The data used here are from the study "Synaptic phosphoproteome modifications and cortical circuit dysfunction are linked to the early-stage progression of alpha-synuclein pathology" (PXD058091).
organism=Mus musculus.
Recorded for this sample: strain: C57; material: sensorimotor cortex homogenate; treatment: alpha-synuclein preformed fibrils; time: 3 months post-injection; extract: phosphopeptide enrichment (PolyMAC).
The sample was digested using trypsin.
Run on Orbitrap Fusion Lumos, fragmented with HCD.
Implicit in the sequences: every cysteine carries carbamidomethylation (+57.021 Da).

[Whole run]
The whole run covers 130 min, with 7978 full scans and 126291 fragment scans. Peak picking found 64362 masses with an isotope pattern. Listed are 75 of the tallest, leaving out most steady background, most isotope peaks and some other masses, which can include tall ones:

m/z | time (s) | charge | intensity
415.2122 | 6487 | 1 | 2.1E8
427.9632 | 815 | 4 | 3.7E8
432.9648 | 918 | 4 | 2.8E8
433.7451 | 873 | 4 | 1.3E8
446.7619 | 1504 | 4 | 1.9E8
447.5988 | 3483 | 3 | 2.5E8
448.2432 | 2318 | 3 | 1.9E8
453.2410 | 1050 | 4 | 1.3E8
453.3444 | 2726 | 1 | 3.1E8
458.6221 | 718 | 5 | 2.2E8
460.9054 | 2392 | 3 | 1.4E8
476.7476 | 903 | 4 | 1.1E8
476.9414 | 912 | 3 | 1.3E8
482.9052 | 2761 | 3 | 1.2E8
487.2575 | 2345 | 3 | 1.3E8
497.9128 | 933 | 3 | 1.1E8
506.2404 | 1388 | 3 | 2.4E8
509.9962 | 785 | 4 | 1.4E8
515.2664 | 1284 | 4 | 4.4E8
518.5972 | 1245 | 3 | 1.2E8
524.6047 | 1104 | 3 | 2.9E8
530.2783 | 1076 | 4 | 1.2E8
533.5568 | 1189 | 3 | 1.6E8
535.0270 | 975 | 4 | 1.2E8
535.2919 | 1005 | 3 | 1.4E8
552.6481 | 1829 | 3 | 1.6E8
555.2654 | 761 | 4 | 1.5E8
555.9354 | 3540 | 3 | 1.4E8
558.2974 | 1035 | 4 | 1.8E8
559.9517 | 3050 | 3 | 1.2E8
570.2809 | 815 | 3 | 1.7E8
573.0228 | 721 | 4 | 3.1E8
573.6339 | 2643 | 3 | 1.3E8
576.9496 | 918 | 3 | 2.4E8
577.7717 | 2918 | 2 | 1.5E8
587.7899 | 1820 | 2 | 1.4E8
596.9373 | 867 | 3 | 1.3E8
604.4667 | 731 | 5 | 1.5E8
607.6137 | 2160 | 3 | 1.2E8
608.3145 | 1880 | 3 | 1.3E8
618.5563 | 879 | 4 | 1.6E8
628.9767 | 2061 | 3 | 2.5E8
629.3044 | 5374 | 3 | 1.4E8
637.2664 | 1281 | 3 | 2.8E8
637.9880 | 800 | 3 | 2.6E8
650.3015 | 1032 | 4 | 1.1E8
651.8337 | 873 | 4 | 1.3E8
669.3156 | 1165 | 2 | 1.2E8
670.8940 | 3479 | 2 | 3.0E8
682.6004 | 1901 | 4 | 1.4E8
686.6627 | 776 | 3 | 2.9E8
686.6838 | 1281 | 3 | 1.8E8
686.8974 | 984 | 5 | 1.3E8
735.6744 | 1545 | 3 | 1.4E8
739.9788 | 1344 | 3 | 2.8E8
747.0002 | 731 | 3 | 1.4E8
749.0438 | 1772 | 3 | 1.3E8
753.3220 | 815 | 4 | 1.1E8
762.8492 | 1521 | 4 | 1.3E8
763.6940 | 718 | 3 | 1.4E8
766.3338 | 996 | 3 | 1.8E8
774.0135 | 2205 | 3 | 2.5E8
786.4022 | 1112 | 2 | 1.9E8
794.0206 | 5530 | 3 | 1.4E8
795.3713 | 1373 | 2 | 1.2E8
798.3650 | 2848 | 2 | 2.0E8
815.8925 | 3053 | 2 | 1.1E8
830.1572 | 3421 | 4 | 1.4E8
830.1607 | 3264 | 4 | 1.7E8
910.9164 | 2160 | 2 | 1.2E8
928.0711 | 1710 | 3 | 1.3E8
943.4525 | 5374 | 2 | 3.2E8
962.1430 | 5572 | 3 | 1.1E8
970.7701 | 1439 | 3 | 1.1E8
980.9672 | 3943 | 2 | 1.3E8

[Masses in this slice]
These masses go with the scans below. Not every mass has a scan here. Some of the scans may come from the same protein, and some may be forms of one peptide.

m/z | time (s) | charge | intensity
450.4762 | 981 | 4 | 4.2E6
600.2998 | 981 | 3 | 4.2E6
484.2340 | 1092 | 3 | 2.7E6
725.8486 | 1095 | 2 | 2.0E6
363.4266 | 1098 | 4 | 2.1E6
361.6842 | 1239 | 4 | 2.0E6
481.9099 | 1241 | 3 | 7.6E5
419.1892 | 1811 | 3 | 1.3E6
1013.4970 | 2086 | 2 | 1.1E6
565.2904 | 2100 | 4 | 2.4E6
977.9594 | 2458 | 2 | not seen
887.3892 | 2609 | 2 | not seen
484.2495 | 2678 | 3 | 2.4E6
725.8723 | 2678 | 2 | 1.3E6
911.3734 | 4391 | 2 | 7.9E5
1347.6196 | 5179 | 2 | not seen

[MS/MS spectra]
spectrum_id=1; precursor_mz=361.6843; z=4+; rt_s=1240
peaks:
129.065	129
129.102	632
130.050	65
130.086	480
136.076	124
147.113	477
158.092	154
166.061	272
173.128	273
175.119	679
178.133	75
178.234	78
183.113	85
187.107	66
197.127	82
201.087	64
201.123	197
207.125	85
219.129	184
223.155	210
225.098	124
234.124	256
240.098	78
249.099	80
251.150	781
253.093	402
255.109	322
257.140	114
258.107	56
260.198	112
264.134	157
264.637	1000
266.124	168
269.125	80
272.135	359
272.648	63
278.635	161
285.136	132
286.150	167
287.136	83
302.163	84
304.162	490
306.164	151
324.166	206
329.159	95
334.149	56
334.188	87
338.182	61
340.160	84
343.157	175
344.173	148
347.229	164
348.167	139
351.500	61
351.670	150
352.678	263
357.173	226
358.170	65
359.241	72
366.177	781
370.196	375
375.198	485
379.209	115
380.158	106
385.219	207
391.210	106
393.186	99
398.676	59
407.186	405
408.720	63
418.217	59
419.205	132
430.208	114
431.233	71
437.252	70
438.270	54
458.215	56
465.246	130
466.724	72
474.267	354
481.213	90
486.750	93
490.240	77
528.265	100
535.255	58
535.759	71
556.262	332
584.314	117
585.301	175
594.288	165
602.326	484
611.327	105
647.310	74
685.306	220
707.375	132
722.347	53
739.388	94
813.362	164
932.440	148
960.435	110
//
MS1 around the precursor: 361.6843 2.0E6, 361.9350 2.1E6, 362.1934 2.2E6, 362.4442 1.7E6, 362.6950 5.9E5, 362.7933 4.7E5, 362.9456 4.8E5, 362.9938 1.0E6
Fragment assignments: y(1)-H2O (129.102), y(1)-NH3 (130.086), y(1) (147.113), b(2)-NH3 (255.109), y(2) (260.198), b(2) (272.135), b(4) 2+ (278.635), b(5)-H2O 2+ (334.149), HSL internal (338.182), b(5) 2+ (343.157), y(3) (347.229), a(3) (391.210), b(6)-NH3 2+ (398.676), b(6) 2+ (407.186), b(3) (419.205), a(4) (528.265), b(4) (556.262), b(5) (685.306), b(6) (813.362), a(7) (932.440), b(7) (960.435)
Top hit: DRFHEQFHSLK
ID confidence: 0.99
Also possible: n/a
Likely interfering peptide: LHDVELHQVAER [z=4] - y(1) (175.119), b(2) (251.150), y(2) (304.162), b(3) (366.177), y(3) (375.198), b(4) (465.246), y(4) (474.267), b(5) (594.288), y(5) (602.326), b(6) (707.375), y(6) (739.388)

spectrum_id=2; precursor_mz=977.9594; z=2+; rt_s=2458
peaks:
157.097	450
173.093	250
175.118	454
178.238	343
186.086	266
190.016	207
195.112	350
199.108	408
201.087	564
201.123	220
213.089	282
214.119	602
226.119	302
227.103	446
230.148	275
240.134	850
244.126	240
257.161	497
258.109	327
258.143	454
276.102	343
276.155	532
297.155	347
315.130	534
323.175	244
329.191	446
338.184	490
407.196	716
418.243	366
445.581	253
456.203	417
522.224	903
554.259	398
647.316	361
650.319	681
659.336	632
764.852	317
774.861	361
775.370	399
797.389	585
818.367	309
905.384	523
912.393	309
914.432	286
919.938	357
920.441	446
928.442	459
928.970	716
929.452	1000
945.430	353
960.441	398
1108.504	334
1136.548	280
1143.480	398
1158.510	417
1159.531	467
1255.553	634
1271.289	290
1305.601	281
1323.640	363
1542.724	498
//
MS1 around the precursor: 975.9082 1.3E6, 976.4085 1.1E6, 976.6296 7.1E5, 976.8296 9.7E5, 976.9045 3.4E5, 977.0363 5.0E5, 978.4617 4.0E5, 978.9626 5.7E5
Fragment assignments: b(2) (157.097), GGA internal (186.086), b(3) (214.119), GAE internal (258.109), y(2)-H2O (258.143), y(2) (276.155), GGAE internal (315.130), y(3) (407.196), y(4) (522.224), b(7)-H2O (554.259), y(5) (650.319), b(15) 2+ (774.861), y(6) (797.389), y(10) (1255.553), b(13) (1305.601)
Top hit: VGGAEGTKLDDDFKDMEK
ID confidence: 0.90
Also possible: n/a

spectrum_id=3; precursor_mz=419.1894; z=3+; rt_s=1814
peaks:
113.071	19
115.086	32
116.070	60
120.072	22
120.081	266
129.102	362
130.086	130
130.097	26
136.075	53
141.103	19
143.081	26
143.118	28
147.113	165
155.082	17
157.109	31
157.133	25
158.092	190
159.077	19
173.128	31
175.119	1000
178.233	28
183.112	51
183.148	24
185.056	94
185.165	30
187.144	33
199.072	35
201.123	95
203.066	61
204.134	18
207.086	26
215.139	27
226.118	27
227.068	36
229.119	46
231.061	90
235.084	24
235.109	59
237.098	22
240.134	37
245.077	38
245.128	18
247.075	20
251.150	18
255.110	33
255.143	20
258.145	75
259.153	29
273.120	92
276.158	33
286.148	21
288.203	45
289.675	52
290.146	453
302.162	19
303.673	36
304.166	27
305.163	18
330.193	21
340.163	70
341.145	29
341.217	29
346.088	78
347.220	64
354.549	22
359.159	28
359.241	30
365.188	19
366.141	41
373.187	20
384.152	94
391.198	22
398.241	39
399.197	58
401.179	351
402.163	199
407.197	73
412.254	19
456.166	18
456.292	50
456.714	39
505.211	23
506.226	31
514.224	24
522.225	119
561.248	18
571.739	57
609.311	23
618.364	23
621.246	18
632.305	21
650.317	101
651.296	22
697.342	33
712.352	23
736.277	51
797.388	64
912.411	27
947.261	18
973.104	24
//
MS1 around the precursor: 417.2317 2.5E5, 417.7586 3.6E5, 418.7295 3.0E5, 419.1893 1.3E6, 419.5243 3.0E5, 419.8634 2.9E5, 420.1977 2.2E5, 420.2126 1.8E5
Compared with scan 2, this peptide measures about 699.36 Da lighter. Recurring here: that scan's y(2), y(3), y(4), y(5) and y(6).
Fragment assignments: imm(F) (120.081), y(1)-H2O (129.102), y(1)-NH3 (130.086), y(1) (147.113), a(2) (201.123), b(2) (229.119), y(2)-H2O (258.145), y(2) (276.158), DDD internal (346.088), b(6)-NH3 2+ (359.159), DFK internal (391.198), y(6) 2+ (399.197), y(3) (407.197), y(7) 2+ (456.714), DDFK internal (506.226), y(8) 2+ (514.224), y(4) (522.225), y(9) 2+ (571.739), y(5)-H2O (632.305), y(5) (650.317), y(6) (797.388), y(7) (912.411)
Top hit: LDDDFKDMEK
ID confidence: 0.99
Also possible: n/a

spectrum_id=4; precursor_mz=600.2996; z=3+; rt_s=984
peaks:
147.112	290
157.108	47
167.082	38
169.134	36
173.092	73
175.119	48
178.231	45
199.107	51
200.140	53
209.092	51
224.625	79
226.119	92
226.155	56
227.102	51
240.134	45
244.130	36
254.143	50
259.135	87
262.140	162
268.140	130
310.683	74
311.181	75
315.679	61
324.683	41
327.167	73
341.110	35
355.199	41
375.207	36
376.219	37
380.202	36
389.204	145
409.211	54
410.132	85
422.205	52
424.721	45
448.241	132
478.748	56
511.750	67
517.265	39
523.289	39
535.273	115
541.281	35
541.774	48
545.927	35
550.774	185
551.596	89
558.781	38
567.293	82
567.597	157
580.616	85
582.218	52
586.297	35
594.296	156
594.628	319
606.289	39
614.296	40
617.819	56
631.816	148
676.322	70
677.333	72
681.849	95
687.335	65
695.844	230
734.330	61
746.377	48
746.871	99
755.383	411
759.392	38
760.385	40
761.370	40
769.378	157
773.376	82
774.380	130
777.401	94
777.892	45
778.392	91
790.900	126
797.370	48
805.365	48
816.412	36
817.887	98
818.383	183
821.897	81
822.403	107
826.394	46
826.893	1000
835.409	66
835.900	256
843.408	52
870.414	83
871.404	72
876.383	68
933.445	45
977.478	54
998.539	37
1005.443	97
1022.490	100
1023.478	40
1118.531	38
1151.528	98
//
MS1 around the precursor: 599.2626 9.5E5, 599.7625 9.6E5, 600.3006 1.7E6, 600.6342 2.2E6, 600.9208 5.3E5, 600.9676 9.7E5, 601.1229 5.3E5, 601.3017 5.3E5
Fragment assignments: y(1) (147.112), b(4) 2+ (224.625), y(2)-H2O (244.130), b(5)-H2O 2+ (259.135), y(2) (262.140), b(5) 2+ (268.140), b(3) (311.181), b(6)-H2O 2+ (315.679), b(6) 2+ (324.683), b(7)-H2O 2+ (380.202), b(7) 2+ (389.204), y(3) (409.211), b(8) 2+ (424.721), b(4) (448.241), y(8) 2+ (511.750), b(5)-H2O (517.265), b(5) (535.273), b(10)-NH3 2+ (558.781), b(10) 2+ (567.293), precursor-H2O 3+ (594.296), precursor-NH3 3+ (594.628), b(11) 2+ (631.816), y(11) 2+ (676.322), b(12)-NH3 2+ (687.335), b(12) 2+ (695.844), b(7)-H2O (759.392), b(13) 2+ (769.378), y(13) 2+ (773.376), b(7) (777.401), b(14)-H2O 2+ (817.887), b(14)-NH3 2+ (818.383), y(14) 2+ (821.897), y(6) (822.403), b(14) 2+ (826.893), y(7)-H2O (933.445), b(9) (977.478), y(8) (1022.490), y(9) (1151.528)
Top hit: RPGHSLEAEREQFDK
ID confidence: 0.99
Also possible: n/a

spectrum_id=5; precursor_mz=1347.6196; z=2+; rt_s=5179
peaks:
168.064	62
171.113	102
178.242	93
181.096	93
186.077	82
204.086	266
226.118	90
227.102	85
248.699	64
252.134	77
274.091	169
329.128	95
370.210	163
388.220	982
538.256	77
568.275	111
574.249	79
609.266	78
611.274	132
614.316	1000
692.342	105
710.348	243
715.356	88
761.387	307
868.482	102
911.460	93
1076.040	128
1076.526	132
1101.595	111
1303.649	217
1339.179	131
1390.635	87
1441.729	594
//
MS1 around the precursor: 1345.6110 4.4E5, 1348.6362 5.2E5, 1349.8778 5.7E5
Fragment assignments: b(2) (171.113), PE internal (227.102), y(4)-H2O (370.210), y(4) (388.220), PENLN internal (568.275), y(6) (614.316), y(7) (761.387), y(22)-H3PO4 2+ (1076.040), y(10) (1101.595), y(13) (1441.729)
Top hit: AVGSMPTAGS(ph)AGSVPENLNLFPEPGSK
ID confidence: 0.45
Also possible: AVGSMPTAGSAGS(ph)VPENLNLFPEPGSK [0.40]; AVGSMPT(ph)AGSAGSVPENLNLFPEPGSK [0.05]; other [0.10]
The doubt is over which residue is modified.

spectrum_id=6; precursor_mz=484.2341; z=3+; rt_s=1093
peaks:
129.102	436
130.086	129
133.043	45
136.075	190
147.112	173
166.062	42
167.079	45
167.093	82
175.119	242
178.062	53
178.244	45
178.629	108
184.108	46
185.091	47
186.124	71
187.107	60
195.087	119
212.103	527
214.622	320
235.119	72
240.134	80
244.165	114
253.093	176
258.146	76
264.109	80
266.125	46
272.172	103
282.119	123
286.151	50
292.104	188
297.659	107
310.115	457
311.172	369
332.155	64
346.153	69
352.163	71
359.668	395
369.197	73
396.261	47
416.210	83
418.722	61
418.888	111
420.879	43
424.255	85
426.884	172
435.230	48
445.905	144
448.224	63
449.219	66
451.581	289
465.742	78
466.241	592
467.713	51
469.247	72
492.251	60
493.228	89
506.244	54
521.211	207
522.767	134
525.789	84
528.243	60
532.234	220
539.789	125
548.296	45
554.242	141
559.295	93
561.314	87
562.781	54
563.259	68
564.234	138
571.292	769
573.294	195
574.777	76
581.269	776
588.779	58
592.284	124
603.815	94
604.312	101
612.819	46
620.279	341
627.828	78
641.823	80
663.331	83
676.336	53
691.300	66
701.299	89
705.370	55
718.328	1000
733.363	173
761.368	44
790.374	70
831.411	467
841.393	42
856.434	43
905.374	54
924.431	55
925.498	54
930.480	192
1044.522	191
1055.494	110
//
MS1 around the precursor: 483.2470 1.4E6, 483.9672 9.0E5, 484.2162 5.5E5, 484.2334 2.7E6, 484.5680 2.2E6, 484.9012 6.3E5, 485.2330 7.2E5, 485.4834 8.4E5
Fragment assignments: imm(Y) (136.075), GH-CO internal (167.093), y(1) (175.119), PN-CO internal (184.108), GH internal (195.087), PN internal (212.103), HP internal (235.119), a(3) (282.119), y(2)-NH3 (286.151), b(3)-H2O (292.104), b(3) (310.115), PNV internal (311.172), y(5) 2+ (359.668), y(6) 2+ (416.210), PNVL internal (424.255), y(10) 3+ (426.884), y(3)-NH3 (449.219), y(7) 2+ (465.742), y(3) (466.241), b(9) 2+ (493.228), b(5) (521.211), y(8) 2+ (522.767), PNVLH internal (561.314), y(9)-NH3 2+ (562.781), y(4)-H2O (563.259), y(9) 2+ (571.292), y(4) (581.269), a(6) (592.284), b(6) (620.279), y(5)-NH3 (701.299), a(7) (705.370), y(5) (718.328), b(7) (733.363), y(6) (831.411), y(7) (930.480), y(8) (1044.522)
Top hit: DGHPNVLHDYQR
ID confidence: 0.99
Also possible: n/a
Likely interfering peptide: HDVMAHVHTFGHCCPK [z=4] - y(1) (147.112), y(2) (244.165), b(2) (253.093), b(3) (352.163), b(5) (554.242), b(6) (691.300), y(7) (905.374)

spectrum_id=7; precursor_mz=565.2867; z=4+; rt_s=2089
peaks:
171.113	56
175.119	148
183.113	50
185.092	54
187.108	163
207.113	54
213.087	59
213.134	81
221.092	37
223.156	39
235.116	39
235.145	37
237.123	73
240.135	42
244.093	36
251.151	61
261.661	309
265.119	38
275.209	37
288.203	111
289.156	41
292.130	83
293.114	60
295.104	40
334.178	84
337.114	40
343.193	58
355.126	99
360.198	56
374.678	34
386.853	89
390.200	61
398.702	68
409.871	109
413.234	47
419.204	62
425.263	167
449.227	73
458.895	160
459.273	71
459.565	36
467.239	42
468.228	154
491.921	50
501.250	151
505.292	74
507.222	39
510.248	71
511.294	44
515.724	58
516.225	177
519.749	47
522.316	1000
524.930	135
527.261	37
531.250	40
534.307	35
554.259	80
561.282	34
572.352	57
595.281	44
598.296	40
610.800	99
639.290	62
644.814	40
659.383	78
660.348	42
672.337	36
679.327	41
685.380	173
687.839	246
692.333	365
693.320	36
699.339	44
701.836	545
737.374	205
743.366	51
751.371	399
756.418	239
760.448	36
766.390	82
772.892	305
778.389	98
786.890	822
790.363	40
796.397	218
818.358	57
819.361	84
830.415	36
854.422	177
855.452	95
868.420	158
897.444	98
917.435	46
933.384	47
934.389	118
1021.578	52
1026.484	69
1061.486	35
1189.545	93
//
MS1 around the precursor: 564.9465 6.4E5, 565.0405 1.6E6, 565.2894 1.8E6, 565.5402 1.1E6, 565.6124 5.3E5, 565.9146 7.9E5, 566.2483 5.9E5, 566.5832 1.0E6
Fragment assignments: VA internal (171.113), y(1) (175.119), y(3) 2+ (213.134), HL-CO internal (223.156), HL internal (251.151), y(4) 2+ (261.661), y(2) (288.203), VAY internal (334.178), y(5) 2+ (343.193), b(9) 3+ (386.853), b(10) 3+ (419.204), y(3) (425.263), b(11) 3+ (468.228), b(12) 3+ (501.250), y(4)-NH3 (505.292), b(4) (510.248), y(4) (522.316), b(13) 3+ (524.930), b(8) 2+ (531.250), b(5) (639.290), y(5) (685.380), b(11)-NH3 2+ (693.320), b(11) 2+ (701.836), b(12) 2+ (751.371), y(6) (756.418), b(13) 2+ (786.890), b(14) 2+ (868.420), b(8) (1061.486)
Top hit: SRHEEHERPPFVAYPHLR via the M+1 peak
ID confidence: 0.90
Also possible: n/a

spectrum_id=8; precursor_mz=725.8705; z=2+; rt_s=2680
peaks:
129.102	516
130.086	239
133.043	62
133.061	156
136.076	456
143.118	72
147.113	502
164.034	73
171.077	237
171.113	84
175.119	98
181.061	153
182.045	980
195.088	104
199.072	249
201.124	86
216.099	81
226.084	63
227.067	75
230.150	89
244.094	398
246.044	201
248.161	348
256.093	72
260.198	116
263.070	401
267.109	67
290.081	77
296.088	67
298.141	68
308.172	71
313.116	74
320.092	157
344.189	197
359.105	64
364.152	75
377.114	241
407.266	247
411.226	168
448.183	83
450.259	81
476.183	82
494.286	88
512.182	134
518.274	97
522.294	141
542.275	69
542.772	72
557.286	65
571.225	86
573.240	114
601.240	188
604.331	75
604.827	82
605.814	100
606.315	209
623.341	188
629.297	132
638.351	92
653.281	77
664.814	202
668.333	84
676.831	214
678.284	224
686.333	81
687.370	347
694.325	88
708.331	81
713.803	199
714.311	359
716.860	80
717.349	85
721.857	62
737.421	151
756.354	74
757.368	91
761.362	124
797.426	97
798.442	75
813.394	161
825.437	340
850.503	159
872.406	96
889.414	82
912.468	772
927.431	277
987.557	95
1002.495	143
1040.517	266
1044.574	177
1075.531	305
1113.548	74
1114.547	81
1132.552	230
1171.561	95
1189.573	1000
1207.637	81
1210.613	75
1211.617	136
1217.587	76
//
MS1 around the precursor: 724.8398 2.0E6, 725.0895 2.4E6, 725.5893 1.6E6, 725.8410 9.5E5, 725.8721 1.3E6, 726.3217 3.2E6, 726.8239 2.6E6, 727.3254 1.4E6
Fragment assignments: y(1)-H2O (129.102), y(1)-NH3 (130.086), imm(Y) (136.076), y(1) (147.113), a(2) (216.099), b(2)-H2O (226.084), b(2)-NH3 (227.067), y(2)-H2O (230.150), b(2) (244.094), y(2) (248.161), GHL internal (308.172), y(3) (411.226), y(8) 2+ (494.286), a(5) (573.240), b(5) (601.240), y(10) 2+ (604.331), y(10) 2+ isotope (604.827), y(5) (638.351), b(6) (714.311), precursor-H2O 2+ (716.860), precursor-NH3 2+ (717.349), y(6) (737.421), b(7) (813.394), y(7) (850.503), b(8) (927.431), y(8) (987.557), b(9) (1040.517), y(9) (1044.574), y(10) (1207.637)
Top hit: DQYGHLVNIYTK
ID confidence: 0.99
Also possible: n/a
Likely interfering peptide: DM(ox)GGYSTTTDFIK [z=2] - y(2) (260.198), b(2) (263.070), b(3) (320.092), b(4) (377.114), y(3) (407.266), y(4) (522.294), y(5) (623.341), y(7) (825.437), y(8) (912.468), y(9) (1075.531), y(10) (1132.552), y(11) (1189.573)

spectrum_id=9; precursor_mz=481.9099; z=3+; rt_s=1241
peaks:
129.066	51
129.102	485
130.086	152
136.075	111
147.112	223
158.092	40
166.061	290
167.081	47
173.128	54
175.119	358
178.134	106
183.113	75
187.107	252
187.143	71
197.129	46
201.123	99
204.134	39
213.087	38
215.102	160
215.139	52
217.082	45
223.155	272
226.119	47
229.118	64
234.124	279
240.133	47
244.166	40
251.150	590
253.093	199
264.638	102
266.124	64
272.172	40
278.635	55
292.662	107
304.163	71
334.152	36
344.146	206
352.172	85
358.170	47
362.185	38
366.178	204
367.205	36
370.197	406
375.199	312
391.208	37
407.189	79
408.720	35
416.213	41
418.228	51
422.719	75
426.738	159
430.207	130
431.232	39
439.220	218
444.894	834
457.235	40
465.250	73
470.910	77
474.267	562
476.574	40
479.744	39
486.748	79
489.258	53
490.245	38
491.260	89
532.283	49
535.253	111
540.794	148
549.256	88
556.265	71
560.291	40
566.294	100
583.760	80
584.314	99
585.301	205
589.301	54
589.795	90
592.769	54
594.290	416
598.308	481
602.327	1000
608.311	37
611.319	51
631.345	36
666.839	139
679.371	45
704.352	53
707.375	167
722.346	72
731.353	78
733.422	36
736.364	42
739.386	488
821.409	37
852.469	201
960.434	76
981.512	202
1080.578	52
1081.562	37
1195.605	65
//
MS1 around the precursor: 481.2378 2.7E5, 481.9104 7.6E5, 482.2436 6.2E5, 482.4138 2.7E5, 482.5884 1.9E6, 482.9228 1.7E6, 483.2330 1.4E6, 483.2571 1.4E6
The same neutral mass as scan 1, at another charge and at about the same time. The peaks in common include that scan's b(4), b(4) 2+, b(6) 2+, b(7) and y(1).
Fragment assignments: y(1)-H2O (129.102), y(1)-NH3 (130.086), y(1) (147.112), b(4) 2+ (278.635), b(5)-H2O 2+ (334.152), a(3) (391.208), b(6) 2+ (407.189), b(8) 2+ (549.256), b(4) (556.265), b(9)-H2O 2+ (583.760), b(9) 2+ (592.769), y(5) (631.345), b(7) (960.434)
Top hit: DRFHEQFHSLK
ID confidence: 0.90
Also possible: n/a
Likely interfering peptide: LHDVELHQVAER [z=3] - y(1) (175.119), b(2) (251.150), y(2) (304.163), b(3) (366.178), y(3) (375.199), b(4) (465.250), y(4) (474.267), b(5) (594.290), y(5) (602.327), b(6) (707.375), y(6) (739.386), y(7) (852.469), y(8) (981.512), y(9) (1080.578), y(10) (1195.605)

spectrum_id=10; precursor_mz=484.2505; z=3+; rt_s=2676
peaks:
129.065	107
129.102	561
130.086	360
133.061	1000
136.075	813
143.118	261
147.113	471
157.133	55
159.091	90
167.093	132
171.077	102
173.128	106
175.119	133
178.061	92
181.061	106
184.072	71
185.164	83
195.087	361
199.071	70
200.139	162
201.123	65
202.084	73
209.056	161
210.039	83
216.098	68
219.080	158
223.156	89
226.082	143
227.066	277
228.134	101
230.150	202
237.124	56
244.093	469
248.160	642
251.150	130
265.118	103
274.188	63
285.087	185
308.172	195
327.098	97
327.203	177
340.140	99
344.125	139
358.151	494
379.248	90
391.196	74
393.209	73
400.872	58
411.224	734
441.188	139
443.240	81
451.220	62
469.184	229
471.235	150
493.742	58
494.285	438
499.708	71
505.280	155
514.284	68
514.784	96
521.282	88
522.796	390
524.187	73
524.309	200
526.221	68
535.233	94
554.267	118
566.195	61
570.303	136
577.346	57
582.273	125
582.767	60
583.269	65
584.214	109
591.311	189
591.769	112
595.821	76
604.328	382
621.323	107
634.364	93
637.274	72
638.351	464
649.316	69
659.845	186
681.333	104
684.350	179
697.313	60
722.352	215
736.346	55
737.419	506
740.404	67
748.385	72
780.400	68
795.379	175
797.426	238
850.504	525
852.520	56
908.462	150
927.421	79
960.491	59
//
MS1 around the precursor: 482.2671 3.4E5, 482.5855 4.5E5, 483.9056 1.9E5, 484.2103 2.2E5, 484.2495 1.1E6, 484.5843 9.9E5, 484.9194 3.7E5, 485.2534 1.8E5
Same neutral mass as scan 8, in a different charge state and at about the same time. The peaks in common include that scan's y(1), y(2), y(3), y(5), y(6), y(7), y(8) 2+ and y(10) 2+.
Fragment assignments: y(1)-H2O (129.102), y(1)-NH3 (130.086), imm(Y) (136.075), y(1) (147.113), GH-CO internal (167.093), GH internal (195.087), NI-CO internal (200.139), a(2) (216.098), HL-CO internal (223.156), b(2)-H2O (226.082), b(2)-NH3 (227.066), NI internal (228.134), y(2)-H2O (230.150), YT-CO internal (237.124), b(2) (244.093), y(2) (248.160), HL internal (251.150), YT internal (265.118), GHL internal (308.172), LVN internal (327.203), YGH internal (358.151), NIY internal (391.196), y(3) (411.224), YGHL internal (471.235), y(8) 2+ (494.285), y(9)-NH3 2+ (514.284), y(9) 2+ (522.796), y(4) (524.309), b(5)-NH3 (584.214), y(10) 2+ (604.328), y(5)-NH3 (621.323), y(5) (638.351), y(11)-NH3 2+ (659.845), y(6) (737.419), b(7)-H2O (795.379), y(7) (850.504)
Top hit: DQYGHLVNIYTK
ID confidence: 0.99
Also possible: n/a

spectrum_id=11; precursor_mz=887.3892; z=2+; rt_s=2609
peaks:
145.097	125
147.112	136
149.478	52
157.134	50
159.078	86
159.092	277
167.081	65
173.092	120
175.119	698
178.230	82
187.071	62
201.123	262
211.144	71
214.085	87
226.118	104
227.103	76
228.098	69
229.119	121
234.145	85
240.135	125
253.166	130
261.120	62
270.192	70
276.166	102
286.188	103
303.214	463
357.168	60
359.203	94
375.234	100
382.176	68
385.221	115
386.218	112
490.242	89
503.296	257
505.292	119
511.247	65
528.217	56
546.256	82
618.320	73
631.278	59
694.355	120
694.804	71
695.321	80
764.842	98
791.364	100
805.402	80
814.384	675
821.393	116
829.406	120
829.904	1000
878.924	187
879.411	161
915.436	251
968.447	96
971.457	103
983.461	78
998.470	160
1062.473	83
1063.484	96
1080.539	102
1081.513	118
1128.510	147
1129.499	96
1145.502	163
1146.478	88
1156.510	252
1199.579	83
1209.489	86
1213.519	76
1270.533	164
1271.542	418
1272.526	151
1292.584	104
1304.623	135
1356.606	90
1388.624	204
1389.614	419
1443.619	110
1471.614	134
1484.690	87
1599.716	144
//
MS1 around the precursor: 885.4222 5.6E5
Fragment assignments: a(2) (145.097), b(2) (173.092), y(1) (175.119), y(2) (276.166), y(3) (375.234), y(6) (814.384), y(7) (915.436), y(8)-CH4SO (998.470), y(8) (1062.473), y(8) isotope (1063.484), y(9)-CH4SO (1145.502)
Top hit: TAGTSFM(ox)M(ox)TPY(ph)VVTR
ID confidence: 0.90
Also possible: n/a

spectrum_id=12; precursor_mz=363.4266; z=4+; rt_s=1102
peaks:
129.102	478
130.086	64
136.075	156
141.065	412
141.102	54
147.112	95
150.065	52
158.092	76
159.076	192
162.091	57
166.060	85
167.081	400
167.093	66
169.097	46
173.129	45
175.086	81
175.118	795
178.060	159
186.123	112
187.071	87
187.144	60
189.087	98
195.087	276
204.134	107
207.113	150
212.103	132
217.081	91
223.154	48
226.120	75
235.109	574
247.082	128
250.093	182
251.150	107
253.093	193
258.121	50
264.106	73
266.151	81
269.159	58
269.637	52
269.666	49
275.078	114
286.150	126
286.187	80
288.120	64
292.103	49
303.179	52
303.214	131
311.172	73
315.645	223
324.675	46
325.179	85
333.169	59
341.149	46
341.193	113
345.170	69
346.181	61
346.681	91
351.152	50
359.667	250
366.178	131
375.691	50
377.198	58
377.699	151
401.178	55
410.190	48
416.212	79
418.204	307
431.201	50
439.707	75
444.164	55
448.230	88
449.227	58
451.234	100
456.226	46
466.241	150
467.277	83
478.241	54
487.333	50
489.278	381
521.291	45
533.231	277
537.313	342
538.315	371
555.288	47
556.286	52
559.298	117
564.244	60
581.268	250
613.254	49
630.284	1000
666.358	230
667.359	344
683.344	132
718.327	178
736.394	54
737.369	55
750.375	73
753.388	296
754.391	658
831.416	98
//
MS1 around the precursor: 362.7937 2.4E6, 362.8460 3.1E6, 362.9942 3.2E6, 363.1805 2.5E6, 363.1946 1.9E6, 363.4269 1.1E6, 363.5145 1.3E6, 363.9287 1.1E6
The same neutral mass as scan 6, in a different charge state and at about the same time. Shared peaks include that scan's y(1), y(3), y(4), y(5), y(5) 2+, y(6) and y(6) 2+.
Fragment assignments: imm(Y) (136.075), y(1)-NH3 (158.092), y(1) (175.118), y(2)-NH3 (286.150), b(3)-H2O (292.103), y(2) (303.179), PNV internal (311.172), y(5)-NH3 2+ (351.152), y(5) 2+ (359.667), LHD internal (366.178), y(6) 2+ (416.212), y(3)-H2O (448.230), y(3) (466.241), y(4)-NH3 (564.244), y(4) (581.268), b(11)-NH3 2+ (630.284), y(5) (718.327), y(6) (831.416)
Top hit: DGHPNVLHDYQR
ID confidence: 0.99
Also possible: n/a

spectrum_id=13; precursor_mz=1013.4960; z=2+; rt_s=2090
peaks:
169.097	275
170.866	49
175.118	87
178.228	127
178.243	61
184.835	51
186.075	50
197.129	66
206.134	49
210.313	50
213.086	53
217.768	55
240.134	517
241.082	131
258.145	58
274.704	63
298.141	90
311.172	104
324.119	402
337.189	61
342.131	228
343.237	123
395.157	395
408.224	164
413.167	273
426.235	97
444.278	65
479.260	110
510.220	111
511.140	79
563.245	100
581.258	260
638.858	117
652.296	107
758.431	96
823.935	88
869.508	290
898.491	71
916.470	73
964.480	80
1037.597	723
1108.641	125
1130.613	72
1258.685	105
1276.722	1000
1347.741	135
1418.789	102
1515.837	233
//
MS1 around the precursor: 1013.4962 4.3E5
Fragment assignments: AP internal (169.097), PV internal (197.129), APA internal (240.134), b(2)-H3PO4 (241.082), EK internal (258.145), PAE internal (298.141), APAA internal (311.172), b(3)-H3PO4 (342.131), y(3) (343.237), PAAPA internal (408.224), b(4)-H3PO4 (413.167), PAEK internal (426.235), y(4) (444.278), PAAPAA internal (479.260), b(5)-H3PO4 (510.220), b(4) (511.140), b(6)-H3PO4 (581.258), y(13) 2+ (638.858), b(7)-H3PO4 (652.296), y(16) 2+ (758.431), y(8) (869.508), y(10) (1037.597), y(11) (1108.641), y(13) (1276.722), y(14) (1347.741), y(15) (1418.789), y(16) (1515.837)
Top hit: (ac)-S(ph)ETAPAAPAAPAPAEKTPVK
ID confidence: 0.75
Also possible: (ac)-SET(ph)APAAPAAPAPAEKTPVK [0.20]
The doubt is over which residue is modified.

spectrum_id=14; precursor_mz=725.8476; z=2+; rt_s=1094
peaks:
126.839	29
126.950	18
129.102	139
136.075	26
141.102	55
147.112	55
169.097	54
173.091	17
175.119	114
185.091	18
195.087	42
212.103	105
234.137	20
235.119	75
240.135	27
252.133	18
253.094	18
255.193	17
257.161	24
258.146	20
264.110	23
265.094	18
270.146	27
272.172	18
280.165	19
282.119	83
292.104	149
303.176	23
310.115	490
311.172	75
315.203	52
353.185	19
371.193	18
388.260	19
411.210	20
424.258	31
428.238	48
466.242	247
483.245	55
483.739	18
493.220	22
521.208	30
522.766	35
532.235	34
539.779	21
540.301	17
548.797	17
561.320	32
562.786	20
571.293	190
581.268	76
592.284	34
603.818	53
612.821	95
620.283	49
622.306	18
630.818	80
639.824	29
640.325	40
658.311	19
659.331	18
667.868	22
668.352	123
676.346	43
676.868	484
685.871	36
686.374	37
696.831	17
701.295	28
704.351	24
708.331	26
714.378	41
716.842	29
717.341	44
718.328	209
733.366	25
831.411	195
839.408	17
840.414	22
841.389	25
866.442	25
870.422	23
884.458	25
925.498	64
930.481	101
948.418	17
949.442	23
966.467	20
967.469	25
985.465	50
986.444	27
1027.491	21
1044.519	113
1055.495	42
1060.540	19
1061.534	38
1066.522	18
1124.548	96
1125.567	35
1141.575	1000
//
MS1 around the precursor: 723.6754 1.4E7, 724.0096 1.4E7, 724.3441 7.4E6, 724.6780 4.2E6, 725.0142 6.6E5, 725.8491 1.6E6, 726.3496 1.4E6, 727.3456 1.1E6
Same neutral mass as scan 6, in a different charge state and at about the same time. Recurring here: scan 6's y(3), y(4), y(5), y(6), y(7), y(8), y(8) 2+ and y(9) 2+.
Fragment assignments: imm(Y) (136.075), y(1) (175.119), GH internal (195.087), PN internal (212.103), HP internal (235.119), HD internal (253.094), a(3) (282.119), b(3)-H2O (292.104), y(2) (303.176), b(3) (310.115), PNV internal (311.172), PNVL internal (424.258), y(3) (466.242), b(5) (521.208), y(8) 2+ (522.766), y(9) 2+ (571.293), y(4) (581.268), a(6) (592.284), b(6) (620.283), y(10)-H2O 2+ (630.818), y(10) 2+ (639.824), y(10) 2+ isotope (640.325), y(11)-H2O 2+ (659.331), PNVLHD internal (676.346), y(5)-NH3 (701.295), precursor-H2O 2+ (716.842), precursor-NH3 2+ (717.341), y(5) (718.328), b(7) (733.366), y(6) (831.411), b(8) (870.422), y(7) (930.481), y(8)-NH3 (1027.491), y(8) (1044.519), y(9)-NH3 (1124.548), y(9) (1141.575)
Top hit: DGHPNVLHDYQR
ID confidence: 0.99
Also possible: n/a

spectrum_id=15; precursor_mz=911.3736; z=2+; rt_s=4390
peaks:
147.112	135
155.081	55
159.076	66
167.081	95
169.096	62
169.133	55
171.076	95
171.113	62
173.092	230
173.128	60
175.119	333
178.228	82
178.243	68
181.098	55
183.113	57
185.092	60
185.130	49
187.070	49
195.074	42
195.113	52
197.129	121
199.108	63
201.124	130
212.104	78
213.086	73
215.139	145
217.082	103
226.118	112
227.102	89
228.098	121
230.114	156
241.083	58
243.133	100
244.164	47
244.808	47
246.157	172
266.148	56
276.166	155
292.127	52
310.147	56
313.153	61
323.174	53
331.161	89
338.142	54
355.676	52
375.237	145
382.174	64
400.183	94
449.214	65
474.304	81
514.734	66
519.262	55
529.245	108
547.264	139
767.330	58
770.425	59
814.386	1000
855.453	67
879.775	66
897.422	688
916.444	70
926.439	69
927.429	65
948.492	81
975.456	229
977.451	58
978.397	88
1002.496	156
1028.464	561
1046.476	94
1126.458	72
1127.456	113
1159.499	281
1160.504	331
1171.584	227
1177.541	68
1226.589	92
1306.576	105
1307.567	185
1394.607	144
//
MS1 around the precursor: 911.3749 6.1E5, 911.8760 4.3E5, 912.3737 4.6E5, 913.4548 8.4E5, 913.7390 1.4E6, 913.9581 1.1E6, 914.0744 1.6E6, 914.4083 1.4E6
Compared with scan 11, the neutral mass is about 47.97 Da heavier. Recurring here: scan 11's b(2), y(1), y(2), y(3) and y(6).
Fragment assignments: b(2)-H2O (155.081), GT internal (159.076), b(2) (173.092), VT-CO internal (173.128), y(1) (175.119), VT-H2O internal (183.113), VT internal (201.124), b(3)-H2O (212.104), b(3) (230.114), y(2) (276.166), b(4)-H2O (313.153), b(4) (331.161), y(3) (375.237), b(5)-H2O (400.183), y(7)-H3PO4 2+ (449.214), y(4) (474.304), y(8)-H3PO4 2+ (514.734), y(6) (814.386), y(7)-H3PO4 (897.422), y(8)-H3PO4 (1028.464), y(9)-H3PO4 (1159.499), y(9)-H3PO4 isotope (1160.504), y(10)-H3PO4 (1306.576)
Top hit: TAGTSFMMT(ph)PY(ph)VVTR
ID confidence: 0.99
Also possible: n/a

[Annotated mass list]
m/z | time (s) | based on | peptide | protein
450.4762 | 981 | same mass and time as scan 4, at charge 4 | RPGHSLEAEREQFDK | Hip1r
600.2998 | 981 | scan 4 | RPGHSLEAEREQFDK | Hip1r
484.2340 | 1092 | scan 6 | DGHPNVLHDYQR | Hip1r
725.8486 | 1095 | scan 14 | DGHPNVLHDYQR | Hip1r
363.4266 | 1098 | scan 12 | DGHPNVLHDYQR | Hip1r
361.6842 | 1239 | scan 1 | DRFHEQFHSLK | Hip1r
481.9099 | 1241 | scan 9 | DRFHEQFHSLK | Hip1r
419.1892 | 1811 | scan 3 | LDDDFKDMEK | Sh3gl1
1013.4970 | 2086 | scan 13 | (ac)-S(ph)ETAPAAPAAPAPAEKTPVK (site uncertain) | H1-4
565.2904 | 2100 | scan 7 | SRHEEHERPPFVAYPHLR via the M+1 peak | Cox6a1
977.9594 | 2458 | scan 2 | VGGAEGTKLDDDFKDMEK | Sh3gl1
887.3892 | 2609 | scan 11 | TAGTSFM(ox)M(ox)TPY(ph)VVTR | Mapk8 (or a close relative)
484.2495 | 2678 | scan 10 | DQYGHLVNIYTK | Hip1r
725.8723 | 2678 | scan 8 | DQYGHLVNIYTK | Hip1r
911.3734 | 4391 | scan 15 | TAGTSFMMT(ph)PY(ph)VVTR | Mapk8 (or a close relative)
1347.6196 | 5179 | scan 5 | AVGSMPTAGS(ph)AGSVPENLNLFPEPGSK (site uncertain) | Smap2

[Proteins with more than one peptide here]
- Scans 1, 4, 6, 8, 9, 10, 12 and 14: 4 peptides of Huntingtin-interacting protein 1-related protein (Hip1r, Q9JKY5). These scans cover residues 15-29, 96-107, 124-135 and 251-261 of its 1068 residues.
- Scans 2 and 3: 2 peptides of Endophilin-A2 (Sh3gl1, Q62419). These scans cover residues 21-38 of its 368 residues.